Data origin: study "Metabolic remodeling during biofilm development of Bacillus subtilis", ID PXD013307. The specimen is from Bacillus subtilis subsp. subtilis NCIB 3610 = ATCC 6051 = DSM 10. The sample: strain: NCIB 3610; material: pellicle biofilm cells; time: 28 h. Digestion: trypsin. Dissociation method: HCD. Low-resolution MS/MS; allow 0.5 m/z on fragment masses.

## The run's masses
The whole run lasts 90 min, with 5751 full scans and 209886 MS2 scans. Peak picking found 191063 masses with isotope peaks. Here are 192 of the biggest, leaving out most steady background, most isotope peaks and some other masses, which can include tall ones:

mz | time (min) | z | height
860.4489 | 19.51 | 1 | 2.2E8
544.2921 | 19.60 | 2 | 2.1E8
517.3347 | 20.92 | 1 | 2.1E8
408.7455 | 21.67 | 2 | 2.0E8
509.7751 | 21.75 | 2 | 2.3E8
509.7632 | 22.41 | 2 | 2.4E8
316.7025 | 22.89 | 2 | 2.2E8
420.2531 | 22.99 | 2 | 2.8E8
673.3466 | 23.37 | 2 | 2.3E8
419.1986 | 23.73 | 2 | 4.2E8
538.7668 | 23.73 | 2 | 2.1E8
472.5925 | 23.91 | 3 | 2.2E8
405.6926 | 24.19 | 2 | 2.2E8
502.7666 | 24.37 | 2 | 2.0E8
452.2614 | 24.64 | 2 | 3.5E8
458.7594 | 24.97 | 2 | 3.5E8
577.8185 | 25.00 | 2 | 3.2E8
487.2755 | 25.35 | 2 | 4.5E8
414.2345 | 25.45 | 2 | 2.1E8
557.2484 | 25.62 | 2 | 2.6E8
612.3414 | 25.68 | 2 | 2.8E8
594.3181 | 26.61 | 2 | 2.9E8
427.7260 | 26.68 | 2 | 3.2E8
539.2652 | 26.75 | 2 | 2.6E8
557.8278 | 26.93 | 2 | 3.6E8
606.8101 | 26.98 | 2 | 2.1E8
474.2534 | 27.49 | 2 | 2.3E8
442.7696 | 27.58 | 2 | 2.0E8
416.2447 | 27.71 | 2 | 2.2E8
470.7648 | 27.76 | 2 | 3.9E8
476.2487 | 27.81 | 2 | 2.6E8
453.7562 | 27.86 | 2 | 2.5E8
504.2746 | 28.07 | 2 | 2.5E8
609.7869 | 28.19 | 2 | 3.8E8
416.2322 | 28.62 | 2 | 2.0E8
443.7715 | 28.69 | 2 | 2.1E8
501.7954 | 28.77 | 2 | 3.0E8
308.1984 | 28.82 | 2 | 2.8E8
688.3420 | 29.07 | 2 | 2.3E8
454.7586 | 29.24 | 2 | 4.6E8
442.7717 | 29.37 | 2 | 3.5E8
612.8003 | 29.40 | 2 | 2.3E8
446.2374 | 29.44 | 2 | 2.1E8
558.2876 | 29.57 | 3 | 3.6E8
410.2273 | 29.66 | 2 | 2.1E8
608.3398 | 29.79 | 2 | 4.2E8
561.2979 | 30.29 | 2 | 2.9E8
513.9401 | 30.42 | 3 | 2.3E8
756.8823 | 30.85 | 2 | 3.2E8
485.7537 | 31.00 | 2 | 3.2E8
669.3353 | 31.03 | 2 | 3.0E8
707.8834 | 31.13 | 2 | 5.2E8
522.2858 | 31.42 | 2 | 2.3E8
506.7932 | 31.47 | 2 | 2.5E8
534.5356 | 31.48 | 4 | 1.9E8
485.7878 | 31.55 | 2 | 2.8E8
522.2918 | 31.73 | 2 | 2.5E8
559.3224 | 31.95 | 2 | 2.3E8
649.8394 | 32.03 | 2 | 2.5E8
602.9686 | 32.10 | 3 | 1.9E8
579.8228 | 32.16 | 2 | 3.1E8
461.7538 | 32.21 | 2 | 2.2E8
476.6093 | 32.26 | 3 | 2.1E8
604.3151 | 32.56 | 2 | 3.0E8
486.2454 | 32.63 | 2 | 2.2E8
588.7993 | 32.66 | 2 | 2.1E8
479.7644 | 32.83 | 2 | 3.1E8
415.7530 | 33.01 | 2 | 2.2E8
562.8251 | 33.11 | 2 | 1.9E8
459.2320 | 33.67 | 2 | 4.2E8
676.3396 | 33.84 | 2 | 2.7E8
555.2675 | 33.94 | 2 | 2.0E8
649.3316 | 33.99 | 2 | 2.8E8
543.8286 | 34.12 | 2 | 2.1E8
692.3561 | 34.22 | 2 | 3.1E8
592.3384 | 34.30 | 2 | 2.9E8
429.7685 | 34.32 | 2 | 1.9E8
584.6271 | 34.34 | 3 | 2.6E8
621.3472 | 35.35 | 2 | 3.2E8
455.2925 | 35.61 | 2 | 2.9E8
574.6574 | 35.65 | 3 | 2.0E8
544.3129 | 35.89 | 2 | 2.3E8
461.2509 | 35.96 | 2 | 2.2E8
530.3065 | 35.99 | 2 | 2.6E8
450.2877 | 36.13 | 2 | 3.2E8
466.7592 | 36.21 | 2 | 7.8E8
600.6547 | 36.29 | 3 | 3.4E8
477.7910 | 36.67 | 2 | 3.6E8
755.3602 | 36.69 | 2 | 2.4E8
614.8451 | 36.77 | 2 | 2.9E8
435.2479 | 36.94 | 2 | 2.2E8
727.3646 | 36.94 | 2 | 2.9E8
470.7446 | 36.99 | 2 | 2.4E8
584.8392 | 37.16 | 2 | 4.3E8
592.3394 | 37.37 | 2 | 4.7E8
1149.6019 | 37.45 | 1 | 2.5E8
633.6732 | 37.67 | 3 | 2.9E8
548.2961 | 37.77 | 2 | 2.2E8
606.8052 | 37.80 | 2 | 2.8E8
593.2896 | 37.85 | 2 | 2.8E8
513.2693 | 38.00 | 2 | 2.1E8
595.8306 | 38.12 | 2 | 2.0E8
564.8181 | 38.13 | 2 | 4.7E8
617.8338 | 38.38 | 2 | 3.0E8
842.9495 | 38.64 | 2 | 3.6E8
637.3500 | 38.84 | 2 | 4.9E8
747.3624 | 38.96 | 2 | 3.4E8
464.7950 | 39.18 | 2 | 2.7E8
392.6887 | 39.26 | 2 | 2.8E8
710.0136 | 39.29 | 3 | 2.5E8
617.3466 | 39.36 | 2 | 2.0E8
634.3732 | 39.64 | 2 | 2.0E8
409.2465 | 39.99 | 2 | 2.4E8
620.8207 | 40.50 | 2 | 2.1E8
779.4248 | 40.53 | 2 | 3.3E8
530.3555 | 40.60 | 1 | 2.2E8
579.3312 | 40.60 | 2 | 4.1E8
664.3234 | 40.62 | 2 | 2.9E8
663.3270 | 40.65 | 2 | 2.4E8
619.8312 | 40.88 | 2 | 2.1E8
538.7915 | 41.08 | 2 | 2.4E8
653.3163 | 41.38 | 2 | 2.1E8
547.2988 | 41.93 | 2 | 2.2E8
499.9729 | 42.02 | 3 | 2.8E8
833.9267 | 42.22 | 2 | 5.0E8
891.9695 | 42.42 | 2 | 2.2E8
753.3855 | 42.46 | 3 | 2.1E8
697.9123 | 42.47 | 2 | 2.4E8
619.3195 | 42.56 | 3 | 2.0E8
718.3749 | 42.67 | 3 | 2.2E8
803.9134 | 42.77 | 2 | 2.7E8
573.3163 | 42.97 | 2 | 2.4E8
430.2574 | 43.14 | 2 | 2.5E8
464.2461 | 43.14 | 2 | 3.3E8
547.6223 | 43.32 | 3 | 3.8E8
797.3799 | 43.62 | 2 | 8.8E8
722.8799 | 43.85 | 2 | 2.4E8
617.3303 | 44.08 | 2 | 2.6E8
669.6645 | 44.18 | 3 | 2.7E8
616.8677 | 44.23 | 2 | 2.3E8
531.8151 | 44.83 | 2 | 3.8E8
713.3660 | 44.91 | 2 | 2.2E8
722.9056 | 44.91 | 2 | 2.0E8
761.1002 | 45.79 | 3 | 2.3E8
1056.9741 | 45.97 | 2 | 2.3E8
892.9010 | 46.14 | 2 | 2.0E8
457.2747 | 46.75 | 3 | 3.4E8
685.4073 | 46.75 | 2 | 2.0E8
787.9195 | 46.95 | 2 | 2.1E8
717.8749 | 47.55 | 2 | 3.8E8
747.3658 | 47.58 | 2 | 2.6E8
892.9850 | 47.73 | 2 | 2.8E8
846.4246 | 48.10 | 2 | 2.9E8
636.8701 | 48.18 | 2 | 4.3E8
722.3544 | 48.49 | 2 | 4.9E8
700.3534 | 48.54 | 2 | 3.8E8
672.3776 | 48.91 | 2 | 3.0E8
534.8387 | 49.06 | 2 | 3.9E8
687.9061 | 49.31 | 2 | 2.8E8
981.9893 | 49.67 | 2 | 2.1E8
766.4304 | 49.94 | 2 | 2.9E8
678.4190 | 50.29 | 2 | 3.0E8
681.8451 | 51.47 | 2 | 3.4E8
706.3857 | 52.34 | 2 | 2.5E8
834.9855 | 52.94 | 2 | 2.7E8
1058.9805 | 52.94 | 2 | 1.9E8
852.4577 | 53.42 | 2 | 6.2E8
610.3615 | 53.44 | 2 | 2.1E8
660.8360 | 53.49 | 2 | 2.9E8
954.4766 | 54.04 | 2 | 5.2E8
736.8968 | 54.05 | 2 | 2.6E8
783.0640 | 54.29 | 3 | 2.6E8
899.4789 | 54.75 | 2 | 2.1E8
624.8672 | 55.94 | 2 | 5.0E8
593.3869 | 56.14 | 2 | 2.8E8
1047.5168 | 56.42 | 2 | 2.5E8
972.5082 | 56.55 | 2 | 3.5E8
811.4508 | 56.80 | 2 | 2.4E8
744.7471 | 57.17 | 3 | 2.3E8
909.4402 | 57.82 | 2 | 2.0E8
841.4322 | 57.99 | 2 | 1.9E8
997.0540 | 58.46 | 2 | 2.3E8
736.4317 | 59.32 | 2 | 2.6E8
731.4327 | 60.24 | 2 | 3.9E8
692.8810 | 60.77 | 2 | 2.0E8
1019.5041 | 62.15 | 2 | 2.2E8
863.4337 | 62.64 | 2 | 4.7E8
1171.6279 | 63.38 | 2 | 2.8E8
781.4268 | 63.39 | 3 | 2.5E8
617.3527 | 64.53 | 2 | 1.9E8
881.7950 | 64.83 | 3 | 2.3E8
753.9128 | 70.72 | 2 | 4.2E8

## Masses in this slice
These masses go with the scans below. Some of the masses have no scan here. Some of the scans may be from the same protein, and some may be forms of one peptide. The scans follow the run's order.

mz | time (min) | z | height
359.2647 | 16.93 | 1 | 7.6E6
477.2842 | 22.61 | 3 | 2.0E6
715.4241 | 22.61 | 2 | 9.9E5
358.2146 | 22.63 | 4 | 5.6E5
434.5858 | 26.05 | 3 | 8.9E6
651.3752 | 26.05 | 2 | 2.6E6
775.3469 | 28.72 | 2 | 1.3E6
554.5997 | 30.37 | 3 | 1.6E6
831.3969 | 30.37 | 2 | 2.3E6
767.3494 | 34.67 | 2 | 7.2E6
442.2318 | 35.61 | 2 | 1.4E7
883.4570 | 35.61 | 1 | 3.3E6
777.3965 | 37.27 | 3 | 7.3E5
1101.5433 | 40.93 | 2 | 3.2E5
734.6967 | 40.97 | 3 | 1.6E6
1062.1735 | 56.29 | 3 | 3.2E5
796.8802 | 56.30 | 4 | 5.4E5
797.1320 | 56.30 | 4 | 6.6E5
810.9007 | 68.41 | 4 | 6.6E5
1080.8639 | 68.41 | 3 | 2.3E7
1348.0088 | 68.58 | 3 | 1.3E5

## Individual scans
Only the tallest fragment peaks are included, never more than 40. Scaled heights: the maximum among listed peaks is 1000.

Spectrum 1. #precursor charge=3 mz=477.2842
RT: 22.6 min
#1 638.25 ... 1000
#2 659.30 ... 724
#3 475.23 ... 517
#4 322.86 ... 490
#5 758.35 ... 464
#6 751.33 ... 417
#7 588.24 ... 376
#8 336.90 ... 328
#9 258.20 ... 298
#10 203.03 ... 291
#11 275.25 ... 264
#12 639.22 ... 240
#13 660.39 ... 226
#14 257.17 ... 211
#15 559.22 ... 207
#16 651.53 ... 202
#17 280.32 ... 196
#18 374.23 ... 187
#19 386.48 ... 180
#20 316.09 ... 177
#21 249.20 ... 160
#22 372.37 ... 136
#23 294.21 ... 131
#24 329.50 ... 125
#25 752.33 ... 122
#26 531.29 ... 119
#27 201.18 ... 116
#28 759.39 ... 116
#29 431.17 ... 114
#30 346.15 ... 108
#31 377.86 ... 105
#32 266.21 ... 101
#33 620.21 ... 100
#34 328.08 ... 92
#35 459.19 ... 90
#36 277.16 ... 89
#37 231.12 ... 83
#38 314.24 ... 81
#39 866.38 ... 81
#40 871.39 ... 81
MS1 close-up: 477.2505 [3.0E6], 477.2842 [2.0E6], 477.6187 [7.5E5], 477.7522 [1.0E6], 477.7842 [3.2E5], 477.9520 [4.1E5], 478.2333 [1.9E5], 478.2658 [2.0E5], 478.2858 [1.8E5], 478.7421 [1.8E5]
Match: KHGVHIVAGSVAVR
Reliability: 99%
Fragment ions: y7+ (659.30), y8+ (758.35), y6+ (588.24), y10+++ or b6++ (336.90), y7+ isotope (660.39), b5+ (559.22), y13++ (651.53), b5++ (280.32), b7++ or b12+++ (386.48), y5+ (531.29), y8+ isotope (759.39), y5++ or b2+ (266.21), y3-NH3+ (328.08), y9+ (871.39)

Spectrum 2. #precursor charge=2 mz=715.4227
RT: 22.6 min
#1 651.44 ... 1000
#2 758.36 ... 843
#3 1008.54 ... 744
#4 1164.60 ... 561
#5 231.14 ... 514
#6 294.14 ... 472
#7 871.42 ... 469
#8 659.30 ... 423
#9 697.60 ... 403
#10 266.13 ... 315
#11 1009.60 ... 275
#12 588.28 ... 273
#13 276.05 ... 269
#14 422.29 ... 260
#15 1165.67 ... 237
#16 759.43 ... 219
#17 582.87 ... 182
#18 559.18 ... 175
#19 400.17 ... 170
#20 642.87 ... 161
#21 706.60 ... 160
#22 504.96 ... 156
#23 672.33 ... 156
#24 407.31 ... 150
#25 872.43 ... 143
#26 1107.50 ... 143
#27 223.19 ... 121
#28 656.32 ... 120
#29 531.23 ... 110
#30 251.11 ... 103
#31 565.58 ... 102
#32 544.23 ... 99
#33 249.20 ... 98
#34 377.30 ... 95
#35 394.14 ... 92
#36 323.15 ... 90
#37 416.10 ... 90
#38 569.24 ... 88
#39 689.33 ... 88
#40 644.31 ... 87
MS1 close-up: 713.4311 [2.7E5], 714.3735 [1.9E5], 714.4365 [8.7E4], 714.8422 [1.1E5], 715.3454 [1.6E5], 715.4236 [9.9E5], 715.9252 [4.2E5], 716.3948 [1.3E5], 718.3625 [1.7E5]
The same neutral mass as scan 1, in a different charge state and at about the same time. The peaks in common include that scan's b5+, y5+, y6+, y7+, y8+, y9+ and y13++.
Match: KHGVHIVAGSVAVR
Reliability: 99%
Fragment ions: y13++ (651.44), y8+ (758.36), y10+ (1008.54), y12+ (1164.60), y9+ (871.42), y7+ (659.30), b2+ (266.13), y10+ isotope (1009.60), y6+ (588.28), b4+ (422.29), y12+ isotope (1165.67), y8+ isotope (759.43), y12++ (582.87), b5+ (559.18), parent-H2O++ (706.60), y10++ (504.96), b6+ (672.33), y9+ isotope (872.43), y11+ (1107.50), y5+ (531.23), b2-NH3+ (249.20), a4+ (394.14), b3+ (323.15), a6+ (644.31)

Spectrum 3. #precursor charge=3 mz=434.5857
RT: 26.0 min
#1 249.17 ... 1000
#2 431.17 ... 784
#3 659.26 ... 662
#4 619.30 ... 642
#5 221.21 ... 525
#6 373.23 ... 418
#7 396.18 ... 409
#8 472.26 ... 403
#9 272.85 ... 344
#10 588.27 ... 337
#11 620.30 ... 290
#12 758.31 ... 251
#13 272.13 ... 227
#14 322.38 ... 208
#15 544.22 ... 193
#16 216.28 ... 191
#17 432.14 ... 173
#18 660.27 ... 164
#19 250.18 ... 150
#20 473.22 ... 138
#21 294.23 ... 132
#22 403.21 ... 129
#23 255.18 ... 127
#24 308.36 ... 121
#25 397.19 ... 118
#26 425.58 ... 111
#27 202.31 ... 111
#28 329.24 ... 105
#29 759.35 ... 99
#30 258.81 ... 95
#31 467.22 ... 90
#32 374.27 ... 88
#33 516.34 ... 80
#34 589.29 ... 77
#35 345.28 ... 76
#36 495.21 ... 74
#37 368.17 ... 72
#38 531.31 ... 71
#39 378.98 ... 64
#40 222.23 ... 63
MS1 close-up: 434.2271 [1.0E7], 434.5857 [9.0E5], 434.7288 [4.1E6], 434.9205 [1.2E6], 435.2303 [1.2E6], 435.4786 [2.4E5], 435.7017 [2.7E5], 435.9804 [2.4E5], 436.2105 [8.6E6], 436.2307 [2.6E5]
Against scan 1, the neutral mass is about 128.10 Da lighter. Shared peaks include that scan's y5+, y6+, y7+ and y8+. Moved by the same mass, divided by the ion's charge: that scan's b5+ to 431.17 (b4+ here), b5++ to 216.28 (b4++ here).
Match: HGVHIVAGSVAVR
Reliability: 99%
Fragment ions: b4+ (431.17), y7+ (659.26), b5++ (272.85), y6+ (588.27), y8+ (758.31), b6++ (322.38), b5+ (544.22), b4++ (216.28), b4+ isotope (432.14), y7+ isotope (660.27), b3+ (294.23), y8+ isotope (759.35), y6+ isotope (589.29), y3+ (345.28), y5+ (531.31)

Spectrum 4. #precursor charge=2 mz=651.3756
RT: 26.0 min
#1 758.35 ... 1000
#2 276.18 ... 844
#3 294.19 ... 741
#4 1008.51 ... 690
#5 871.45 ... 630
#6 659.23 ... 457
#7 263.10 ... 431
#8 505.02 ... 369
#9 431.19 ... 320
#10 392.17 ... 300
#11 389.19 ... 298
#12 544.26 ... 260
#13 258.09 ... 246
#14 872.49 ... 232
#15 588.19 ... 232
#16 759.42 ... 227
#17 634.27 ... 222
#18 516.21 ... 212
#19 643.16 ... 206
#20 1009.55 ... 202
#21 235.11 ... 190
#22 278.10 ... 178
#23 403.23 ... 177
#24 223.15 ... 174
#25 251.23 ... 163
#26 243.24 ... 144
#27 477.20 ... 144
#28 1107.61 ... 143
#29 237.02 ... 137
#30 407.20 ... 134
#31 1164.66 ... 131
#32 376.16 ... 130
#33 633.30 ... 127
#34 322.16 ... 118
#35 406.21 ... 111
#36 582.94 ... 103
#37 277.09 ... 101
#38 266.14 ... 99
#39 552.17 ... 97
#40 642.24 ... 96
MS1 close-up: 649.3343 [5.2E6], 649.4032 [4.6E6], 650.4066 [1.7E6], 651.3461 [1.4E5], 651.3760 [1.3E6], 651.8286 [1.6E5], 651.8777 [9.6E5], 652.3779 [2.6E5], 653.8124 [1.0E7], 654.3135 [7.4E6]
Same neutral mass as scan 3, in a different charge state and at about the same time. Shared peaks include that scan's b3+, b4+, b5+, y6+, y7+ and y8+.
Match: HGVHIVAGSVAVR
Reliability: 99%
Fragment ions: y8+ (758.35), b3-H2O+ (276.18), b3+ (294.19), y10+ (1008.51), y9+ (871.45), y7+ (659.23), y10++ (505.02), b4+ (431.19), b5+ (544.26), y9+ isotope (872.49), y6+ (588.19), y8+ isotope (759.42), a5+ (516.21), b6+ (643.16), y10+ isotope (1009.55), a4+ (403.23), y11+ (1107.61), y12+ (1164.66), y12++ (582.94), a3+ (266.14)

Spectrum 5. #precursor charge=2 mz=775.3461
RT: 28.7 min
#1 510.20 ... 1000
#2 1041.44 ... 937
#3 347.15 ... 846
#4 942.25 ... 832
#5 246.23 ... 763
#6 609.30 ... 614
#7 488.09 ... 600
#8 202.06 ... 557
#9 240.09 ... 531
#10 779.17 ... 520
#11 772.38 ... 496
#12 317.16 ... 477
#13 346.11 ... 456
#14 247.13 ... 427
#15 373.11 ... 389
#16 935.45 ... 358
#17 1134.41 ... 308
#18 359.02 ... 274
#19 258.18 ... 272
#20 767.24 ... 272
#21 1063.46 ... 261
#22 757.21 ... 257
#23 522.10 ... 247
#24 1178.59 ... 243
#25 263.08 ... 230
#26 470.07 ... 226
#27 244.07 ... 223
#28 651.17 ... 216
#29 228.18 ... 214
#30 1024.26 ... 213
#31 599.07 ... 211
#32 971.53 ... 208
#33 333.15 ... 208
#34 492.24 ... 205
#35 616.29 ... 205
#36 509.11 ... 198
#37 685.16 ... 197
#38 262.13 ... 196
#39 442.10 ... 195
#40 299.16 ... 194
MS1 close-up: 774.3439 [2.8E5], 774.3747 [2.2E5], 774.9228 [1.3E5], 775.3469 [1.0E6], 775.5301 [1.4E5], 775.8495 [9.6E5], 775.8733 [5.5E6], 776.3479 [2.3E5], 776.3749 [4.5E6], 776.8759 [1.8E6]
Match: NSDVYNTM[Oxidation]YIADK
Reliability: 99%
Fragment ions: y5+ (609.30), b2+ (202.06), b3+ (317.16), y9+ (1134.41), y2-H2O+ (244.07), y8+ (971.53), y3+ (333.15), y2+ (262.13), b3-H2O+ (299.16)

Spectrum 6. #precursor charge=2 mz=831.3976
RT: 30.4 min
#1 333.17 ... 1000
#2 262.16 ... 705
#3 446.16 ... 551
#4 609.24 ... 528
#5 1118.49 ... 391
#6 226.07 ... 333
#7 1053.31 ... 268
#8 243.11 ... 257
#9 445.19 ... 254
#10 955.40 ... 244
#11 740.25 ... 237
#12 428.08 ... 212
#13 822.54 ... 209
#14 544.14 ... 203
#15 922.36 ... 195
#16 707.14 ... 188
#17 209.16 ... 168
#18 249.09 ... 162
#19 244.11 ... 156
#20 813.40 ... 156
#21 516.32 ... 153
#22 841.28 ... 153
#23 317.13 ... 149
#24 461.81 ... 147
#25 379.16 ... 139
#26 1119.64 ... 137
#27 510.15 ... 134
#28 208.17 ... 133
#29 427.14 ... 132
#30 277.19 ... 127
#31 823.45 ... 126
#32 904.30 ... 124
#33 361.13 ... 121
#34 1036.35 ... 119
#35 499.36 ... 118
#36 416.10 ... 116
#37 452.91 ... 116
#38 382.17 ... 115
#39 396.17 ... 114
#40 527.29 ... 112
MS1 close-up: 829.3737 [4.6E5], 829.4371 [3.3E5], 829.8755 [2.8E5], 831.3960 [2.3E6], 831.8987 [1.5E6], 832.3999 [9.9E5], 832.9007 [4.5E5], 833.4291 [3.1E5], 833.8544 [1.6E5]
Against scan 5, the neutral mass is about 112.10 Da heavier. Recurring here: scan 5's y2+, y3+ and y5+.
Match: KNSDVYNTMYIADK
Reliability: 99%
Fragment ions: y3+ (333.17), y2+ (262.16), y4+ (446.16), y5+ (609.24), y9+ (1118.49), b2-NH3+ (226.07), b9+ (1053.31), b2+ (243.11), b4+ (445.19), y8+ (955.40), y6+ (740.25), b4-NH3+ or y4-H2O+ (428.08), parent-H2O++ (822.54), b5+ (544.14), b8+ (922.36), b6+ (707.14), a5+ (516.32), y7+ (841.28), b8++ (461.81), y9+ isotope (1119.64), b4-H2O+ (427.14), b8-H2O+ (904.30), b9-NH3+ (1036.35), b5-NH3+ or b9++ (527.29)

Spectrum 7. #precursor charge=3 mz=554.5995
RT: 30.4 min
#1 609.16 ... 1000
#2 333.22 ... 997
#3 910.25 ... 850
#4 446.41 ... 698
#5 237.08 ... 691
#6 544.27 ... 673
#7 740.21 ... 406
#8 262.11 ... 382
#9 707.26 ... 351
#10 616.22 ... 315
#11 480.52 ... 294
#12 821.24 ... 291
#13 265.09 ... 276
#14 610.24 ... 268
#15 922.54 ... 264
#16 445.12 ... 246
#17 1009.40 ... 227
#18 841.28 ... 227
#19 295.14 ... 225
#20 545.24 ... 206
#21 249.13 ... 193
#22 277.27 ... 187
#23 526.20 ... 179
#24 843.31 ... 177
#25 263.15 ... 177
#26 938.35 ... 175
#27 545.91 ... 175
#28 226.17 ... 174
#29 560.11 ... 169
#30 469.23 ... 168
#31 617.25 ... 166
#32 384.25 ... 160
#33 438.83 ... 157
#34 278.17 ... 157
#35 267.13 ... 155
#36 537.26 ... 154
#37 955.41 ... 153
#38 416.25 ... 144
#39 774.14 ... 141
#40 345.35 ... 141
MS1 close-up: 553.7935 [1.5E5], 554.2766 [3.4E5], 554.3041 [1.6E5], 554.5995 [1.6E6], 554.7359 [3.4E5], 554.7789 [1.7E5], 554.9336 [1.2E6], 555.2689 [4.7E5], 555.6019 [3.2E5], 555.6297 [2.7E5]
The same neutral mass as scan 6, in a different charge state and at about the same time. The peaks in common include scan 6's b6+, b8+, y2+, y3+, y4+, y6+, y7+ and y8+.
Match: KNSDVYNTMYIADK
Reliability: 99%
Fragment ions: y5+ or y10++ (609.16), y3+ (333.22), y4+ (446.41), b5+ (544.27), y6+ (740.21), y2+ (262.11), b6+ (707.26), b7+ (821.24), b8+ (922.54), b4+ (445.12), y7+ (841.28), b5+ isotope (545.24), b5-H2O+ (526.20), y9++ (560.11), y8-H2O++ (469.23), y8+ (955.41)

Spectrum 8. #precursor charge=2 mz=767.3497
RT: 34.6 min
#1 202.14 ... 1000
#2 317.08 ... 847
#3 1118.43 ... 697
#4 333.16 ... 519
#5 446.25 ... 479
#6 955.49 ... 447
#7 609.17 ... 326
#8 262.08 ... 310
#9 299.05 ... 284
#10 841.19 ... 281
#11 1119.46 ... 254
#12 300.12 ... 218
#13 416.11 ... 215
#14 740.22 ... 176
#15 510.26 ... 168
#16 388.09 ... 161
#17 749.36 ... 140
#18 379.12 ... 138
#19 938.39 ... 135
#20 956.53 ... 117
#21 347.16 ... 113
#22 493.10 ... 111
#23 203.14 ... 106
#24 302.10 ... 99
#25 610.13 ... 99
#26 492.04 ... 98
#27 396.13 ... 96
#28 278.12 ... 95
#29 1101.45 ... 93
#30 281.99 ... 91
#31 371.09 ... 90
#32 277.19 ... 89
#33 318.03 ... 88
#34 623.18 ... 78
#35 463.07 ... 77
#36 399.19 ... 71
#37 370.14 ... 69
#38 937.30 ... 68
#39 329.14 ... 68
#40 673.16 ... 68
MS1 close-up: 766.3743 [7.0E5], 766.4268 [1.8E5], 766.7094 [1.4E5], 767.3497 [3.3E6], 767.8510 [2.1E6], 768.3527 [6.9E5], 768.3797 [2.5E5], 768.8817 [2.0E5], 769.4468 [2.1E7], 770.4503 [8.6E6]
Compared with scan 5, the neutral mass is about 15.99 Da lighter. Recurring here: that scan's b2+, b3+, y2+, y3+ and y5+. Shifted by that mass: that scan's y8+ to 955.49, y9+ to 1118.43.
Match: NSDVYNTMYIADK
Reliability: 99%
Fragment ions: b2+ (202.14), b3+ (317.08), y9+ (1118.43), y3+ (333.16), y4+ (446.25), y8+ (955.49), y5+ (609.17), y2+ (262.08), b3-H2O+ (299.05), y9+ isotope (1119.46), b4+ (416.11), y6+ (740.22), a4+ (388.09), y8-NH3+ (938.39), y8+ isotope (956.53), y5+ isotope (610.13), y9-NH3+ (1101.45), y6++ (371.09), b4-NH3+ (399.19), y8-H2O+ (937.30)

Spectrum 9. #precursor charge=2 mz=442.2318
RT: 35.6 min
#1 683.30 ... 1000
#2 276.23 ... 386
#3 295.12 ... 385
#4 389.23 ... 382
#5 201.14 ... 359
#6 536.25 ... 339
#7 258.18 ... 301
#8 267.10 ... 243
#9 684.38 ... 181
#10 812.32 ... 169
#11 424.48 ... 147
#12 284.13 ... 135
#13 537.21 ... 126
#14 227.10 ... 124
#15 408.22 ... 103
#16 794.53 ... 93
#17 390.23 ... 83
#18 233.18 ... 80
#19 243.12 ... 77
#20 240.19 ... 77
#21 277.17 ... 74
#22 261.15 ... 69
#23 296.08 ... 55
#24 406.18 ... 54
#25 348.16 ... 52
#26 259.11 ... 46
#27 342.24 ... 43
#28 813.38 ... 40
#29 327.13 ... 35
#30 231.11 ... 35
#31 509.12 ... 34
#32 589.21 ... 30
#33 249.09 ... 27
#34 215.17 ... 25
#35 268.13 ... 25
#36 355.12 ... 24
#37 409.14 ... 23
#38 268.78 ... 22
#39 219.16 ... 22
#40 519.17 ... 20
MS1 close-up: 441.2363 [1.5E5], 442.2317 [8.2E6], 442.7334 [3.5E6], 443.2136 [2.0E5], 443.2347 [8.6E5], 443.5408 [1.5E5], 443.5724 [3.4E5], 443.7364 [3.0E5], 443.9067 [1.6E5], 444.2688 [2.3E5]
Match: AEFFIEK
Reliability: 99%
Fragment ions: y5+ (683.30), y2+ (276.23), y3+ (389.23), b2+ (201.14), y4+ (536.25), y2-H2O+ (258.18), y5+ isotope (684.38), y6+ (812.32), y4+ isotope (537.21), y6-H2O+ (794.53), y3+ isotope (390.23), b3+ (348.16), y5++ (342.24), y6+ isotope (813.38), y4++ (268.78)

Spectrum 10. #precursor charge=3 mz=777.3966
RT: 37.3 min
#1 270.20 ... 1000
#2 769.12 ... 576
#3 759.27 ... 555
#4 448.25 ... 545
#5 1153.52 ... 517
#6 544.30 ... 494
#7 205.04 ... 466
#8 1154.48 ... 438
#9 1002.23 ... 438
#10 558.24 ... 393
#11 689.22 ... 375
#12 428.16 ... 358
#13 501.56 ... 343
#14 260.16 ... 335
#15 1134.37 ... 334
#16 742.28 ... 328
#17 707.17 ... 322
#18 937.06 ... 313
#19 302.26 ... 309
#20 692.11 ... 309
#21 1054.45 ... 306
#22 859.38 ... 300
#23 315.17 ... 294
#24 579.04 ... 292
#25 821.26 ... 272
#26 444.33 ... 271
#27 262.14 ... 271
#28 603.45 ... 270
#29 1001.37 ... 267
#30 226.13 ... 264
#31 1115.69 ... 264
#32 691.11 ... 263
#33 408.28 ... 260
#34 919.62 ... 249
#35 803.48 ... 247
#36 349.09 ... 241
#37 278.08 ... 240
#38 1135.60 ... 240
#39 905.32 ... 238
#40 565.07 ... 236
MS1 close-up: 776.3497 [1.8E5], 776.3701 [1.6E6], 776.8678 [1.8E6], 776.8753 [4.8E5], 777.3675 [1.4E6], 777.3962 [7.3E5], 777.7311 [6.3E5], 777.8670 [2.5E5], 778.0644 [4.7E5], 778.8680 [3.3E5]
Relative to scan 7, this peptide measures about 668.39 Da heavier. The peaks in common include scan 7's b5+, b6+ and b7+.
Match: KNSDVYNTMYIADKEGQIIK
Reliability: 90%
Fragment ions: b5+ (544.30), y5+ (558.24), b6-H2O+ (689.22), y4+ or y9++ (501.56), y2+ (260.16), b6+ (707.17), a3+ (302.26), b7+ (821.26), y9+ or y17++ (1001.37), b2-NH3+ (226.13), y7++ (408.28), y14-H2O++ or b7-H2O+ (803.48), b8-NH3+ (905.32)

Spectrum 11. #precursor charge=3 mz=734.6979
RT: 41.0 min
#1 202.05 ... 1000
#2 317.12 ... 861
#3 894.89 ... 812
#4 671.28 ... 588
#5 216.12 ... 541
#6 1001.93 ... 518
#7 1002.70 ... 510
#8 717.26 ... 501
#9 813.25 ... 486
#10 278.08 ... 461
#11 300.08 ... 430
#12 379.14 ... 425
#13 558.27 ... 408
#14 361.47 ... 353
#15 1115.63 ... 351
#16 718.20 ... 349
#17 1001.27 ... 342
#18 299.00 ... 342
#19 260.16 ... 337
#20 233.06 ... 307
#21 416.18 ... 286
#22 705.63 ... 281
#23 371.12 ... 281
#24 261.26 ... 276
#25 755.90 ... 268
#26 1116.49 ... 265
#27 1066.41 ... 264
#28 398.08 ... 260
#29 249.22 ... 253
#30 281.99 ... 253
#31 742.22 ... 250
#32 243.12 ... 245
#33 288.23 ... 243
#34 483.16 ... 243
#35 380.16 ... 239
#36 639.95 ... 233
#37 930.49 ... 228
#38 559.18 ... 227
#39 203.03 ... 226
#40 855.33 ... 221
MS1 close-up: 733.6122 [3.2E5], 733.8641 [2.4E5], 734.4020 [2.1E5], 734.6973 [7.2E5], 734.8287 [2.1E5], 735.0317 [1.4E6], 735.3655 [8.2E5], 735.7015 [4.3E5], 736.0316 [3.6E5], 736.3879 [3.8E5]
Relative to scan 10, this peptide measures about 128.10 Da lighter. The peaks in common include scan 10's y2+ and y5+. Shifted by that mass: that scan's b5+ to 416.18 (b4+ here).
Match: NSDVYNTMYIADKEGQIIK
Reliability: 90%
Fragment ions: b2+ (202.05), b3+ (317.12), b3-NH3+ (300.08), y5+ (558.27), y17++ (1001.27), y2+ (260.16), b4+ (416.18), y13++ (755.90), y2-NH3+ (243.12), y8+ (930.49)

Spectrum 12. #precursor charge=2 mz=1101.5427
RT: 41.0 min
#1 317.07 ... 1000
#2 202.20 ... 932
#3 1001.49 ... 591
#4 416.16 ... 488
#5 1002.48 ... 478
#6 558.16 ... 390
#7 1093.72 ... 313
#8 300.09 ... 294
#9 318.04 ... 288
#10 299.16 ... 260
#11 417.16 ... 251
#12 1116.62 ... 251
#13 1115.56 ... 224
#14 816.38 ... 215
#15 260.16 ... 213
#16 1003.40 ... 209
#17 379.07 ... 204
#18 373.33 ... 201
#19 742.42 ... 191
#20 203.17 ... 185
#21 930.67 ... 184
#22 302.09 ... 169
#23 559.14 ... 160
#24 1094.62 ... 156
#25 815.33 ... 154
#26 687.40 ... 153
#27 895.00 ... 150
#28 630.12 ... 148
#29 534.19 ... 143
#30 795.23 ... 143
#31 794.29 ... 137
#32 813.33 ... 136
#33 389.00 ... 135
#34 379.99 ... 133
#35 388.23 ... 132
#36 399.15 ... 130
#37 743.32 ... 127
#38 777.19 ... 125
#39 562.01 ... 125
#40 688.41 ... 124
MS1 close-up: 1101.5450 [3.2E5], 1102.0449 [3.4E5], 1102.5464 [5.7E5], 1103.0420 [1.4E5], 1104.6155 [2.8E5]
Same neutral mass as scan 11, in a different charge state and at about the same time. The peaks in common include that scan's b2+, b3+, b4+, y2+ and y8+.
Match: NSDVYNTMYIADKEGQIIK
Reliability: 99%
Fragment ions: b3+ (317.07), b2+ (202.20), y9+ (1001.49), b4+ (416.16), y9+ isotope (1002.48), y5+ or y10++ (558.16), b3-NH3+ (300.09), b3-H2O+ (299.16), y2+ (260.16), y3+ (373.33), y8+ (930.67), y7+ (815.33), y6+ (687.40), b7+ (794.29), a4+ (388.23), b4-NH3+ (399.15), b7-NH3+ (777.19), b5-NH3+ (562.01)

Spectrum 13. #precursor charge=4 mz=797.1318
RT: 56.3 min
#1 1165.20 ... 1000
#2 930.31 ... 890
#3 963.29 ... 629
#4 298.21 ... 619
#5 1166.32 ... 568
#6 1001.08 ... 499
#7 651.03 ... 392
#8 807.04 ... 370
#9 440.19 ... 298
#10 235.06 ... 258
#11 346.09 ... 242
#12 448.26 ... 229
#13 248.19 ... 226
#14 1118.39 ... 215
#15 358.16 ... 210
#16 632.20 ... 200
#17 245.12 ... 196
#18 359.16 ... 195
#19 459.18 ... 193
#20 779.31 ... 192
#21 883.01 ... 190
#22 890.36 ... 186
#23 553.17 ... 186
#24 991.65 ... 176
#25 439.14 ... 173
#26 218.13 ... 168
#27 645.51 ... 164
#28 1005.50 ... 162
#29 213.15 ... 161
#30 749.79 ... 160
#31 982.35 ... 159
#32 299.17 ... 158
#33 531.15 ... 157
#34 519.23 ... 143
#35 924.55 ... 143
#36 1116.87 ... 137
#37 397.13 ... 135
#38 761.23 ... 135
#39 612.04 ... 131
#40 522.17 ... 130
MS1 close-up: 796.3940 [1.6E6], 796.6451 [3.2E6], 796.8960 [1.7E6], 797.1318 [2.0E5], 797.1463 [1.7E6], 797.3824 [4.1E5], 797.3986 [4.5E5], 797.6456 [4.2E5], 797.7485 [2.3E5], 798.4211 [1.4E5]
Match: unassigned

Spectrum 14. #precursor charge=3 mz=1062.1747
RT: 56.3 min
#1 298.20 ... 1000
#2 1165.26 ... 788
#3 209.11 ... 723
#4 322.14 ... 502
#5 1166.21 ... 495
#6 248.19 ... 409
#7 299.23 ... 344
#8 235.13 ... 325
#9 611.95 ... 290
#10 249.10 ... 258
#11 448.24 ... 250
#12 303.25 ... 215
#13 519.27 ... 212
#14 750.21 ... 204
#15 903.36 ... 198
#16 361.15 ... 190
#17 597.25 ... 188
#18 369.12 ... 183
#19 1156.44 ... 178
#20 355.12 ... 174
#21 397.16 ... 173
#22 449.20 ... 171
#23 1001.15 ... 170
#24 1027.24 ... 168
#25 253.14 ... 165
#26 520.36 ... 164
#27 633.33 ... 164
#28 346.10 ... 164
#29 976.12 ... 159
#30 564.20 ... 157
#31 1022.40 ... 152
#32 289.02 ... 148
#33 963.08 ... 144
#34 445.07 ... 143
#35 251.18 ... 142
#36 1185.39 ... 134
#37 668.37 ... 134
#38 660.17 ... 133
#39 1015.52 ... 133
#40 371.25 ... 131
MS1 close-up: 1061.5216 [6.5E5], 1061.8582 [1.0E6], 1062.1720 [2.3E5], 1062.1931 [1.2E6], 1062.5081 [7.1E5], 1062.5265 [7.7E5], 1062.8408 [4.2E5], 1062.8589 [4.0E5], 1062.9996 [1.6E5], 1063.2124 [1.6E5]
Match: AHLFQLMDEHLYLSAGSEDGYFELDGVK
Reliability: 90%
Fragment ions: b2+ (209.11), b3+ (322.14), b4++ (235.13), b10++ (611.95), y3+ (303.25), b5+ (597.25), b18++ (1022.40), b11++ (668.37)

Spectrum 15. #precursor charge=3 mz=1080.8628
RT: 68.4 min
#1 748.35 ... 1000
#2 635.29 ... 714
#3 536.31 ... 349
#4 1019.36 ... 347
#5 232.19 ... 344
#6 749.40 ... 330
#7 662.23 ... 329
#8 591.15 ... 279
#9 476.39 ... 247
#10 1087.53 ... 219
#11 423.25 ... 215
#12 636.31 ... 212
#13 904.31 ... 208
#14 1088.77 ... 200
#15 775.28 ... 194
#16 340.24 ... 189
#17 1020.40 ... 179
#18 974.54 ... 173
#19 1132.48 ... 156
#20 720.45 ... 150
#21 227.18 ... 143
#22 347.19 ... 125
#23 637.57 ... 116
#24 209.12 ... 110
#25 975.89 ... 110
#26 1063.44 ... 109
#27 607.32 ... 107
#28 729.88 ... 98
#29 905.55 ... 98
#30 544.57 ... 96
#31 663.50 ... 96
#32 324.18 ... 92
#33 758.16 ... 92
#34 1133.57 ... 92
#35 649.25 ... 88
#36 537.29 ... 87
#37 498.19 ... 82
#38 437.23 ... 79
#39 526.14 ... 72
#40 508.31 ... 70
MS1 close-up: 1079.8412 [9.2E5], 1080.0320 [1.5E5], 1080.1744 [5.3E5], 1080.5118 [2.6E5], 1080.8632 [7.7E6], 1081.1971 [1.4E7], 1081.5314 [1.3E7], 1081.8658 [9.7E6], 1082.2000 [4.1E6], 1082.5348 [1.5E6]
Match: HADVLVLPELWTTGYDLANLDELADEDGR
Reliability: 99%
Fragment ions: b7+ (748.35), b6+ (635.29), b5+ (536.31), y9+ (1019.36), y2+ (232.19), b7+ isotope (749.40), y6+ (662.23), y5+ (591.15), b10+ (1087.53), b4+ or b8++ (423.25), b6+ isotope (636.31), y8+ (904.31), y7+ (775.28), y9+ isotope (1020.40), b9+ (974.54), y10+ (1132.48), a7+ (720.45), y3+ (347.19), b11++ (637.57), b2+ (209.12), y18-NH3++ or y18-H2O++ (975.89), a6+ (607.32), b10++ (544.57), b3+ (324.18), y10+ isotope (1133.57), b5+ isotope (537.29), a5+ (508.31)

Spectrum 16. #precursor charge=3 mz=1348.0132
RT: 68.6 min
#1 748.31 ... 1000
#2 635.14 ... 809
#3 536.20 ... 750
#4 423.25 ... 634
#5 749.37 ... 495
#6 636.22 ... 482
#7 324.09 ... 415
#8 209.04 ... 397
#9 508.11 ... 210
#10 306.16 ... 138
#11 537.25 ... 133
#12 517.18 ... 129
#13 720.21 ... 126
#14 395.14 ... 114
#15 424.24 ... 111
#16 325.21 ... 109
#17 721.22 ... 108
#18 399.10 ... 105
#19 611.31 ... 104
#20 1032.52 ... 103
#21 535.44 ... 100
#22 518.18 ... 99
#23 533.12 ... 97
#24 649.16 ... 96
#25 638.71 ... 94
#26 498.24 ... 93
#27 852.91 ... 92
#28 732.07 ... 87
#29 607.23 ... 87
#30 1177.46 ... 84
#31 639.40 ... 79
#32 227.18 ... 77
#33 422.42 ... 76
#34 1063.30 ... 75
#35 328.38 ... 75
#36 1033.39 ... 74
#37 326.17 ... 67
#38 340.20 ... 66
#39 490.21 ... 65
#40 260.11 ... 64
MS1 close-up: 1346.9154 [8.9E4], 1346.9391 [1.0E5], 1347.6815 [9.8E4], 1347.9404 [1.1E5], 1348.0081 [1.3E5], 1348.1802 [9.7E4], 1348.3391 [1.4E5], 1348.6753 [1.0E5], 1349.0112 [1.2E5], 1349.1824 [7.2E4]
Match: HADVLVLPELWTTGYDLANLDELADEDGRSAKSWLK picked at isotope +1
Reliability: 85%
Fragment ions: b7+ (748.31), b6+ (635.14), b5+ (536.20), b8++ or b4+ (423.25), b7+ isotope (749.37), b3+ (324.09), b2+ (209.04), b5+ isotope (537.25), y9++ (517.18), a4+ (395.14), y9+ (1032.52), y4+ (533.12), y11++ (638.71), y15++ (852.91), y13++ (732.07), y9+ isotope (1033.39), y2+ (260.11)

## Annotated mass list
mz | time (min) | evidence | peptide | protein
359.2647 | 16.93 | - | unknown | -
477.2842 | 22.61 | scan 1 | KHGVHIVAGSVAVR | mtnU
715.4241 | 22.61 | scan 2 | KHGVHIVAGSVAVR | mtnU
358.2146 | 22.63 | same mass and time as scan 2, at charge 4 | KHGVHIVAGSVAVR | mtnU
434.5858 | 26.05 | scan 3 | HGVHIVAGSVAVR | mtnU
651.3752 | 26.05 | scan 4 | HGVHIVAGSVAVR | mtnU
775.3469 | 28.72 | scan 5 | NSDVYNTM[Oxidation]YIADK | mtnU
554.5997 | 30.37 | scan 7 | KNSDVYNTMYIADK | mtnU
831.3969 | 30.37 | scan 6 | KNSDVYNTMYIADK | mtnU
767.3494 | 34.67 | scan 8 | NSDVYNTMYIADK | mtnU
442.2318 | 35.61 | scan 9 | AEFFIEK | mtnU
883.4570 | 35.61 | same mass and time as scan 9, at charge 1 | AEFFIEK | mtnU
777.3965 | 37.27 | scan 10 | KNSDVYNTMYIADKEGQIIK | mtnU
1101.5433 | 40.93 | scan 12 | NSDVYNTMYIADKEGQIIK | mtnU
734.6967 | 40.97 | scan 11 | NSDVYNTMYIADKEGQIIK | mtnU
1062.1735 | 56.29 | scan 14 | AHLFQLMDEHLYLSAGSEDGYFELDGVK | mtnU
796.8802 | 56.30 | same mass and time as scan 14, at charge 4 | AHLFQLMDEHLYLSAGSEDGYFELDGVK | mtnU
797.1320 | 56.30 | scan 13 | unknown | -
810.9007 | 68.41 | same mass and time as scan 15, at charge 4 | HADVLVLPELWTTGYDLANLDELADEDGR | mtnU
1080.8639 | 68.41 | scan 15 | HADVLVLPELWTTGYDLANLDELADEDGR | mtnU
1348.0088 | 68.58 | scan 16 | HADVLVLPELWTTGYDLANLDELADEDGRSAKSWLK picked at isotope +1 | -

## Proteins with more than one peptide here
- Scans 1, 2, 3, 4, 5, 6, 7, 8, 9, 10, 11, 12, 14 and 15: 9 peptides of 2-oxoglutaramate amidase (mtnU, O31664). These scans cover residues 24-30, 34-62, 74-107 and 112-139 of its 259 residues.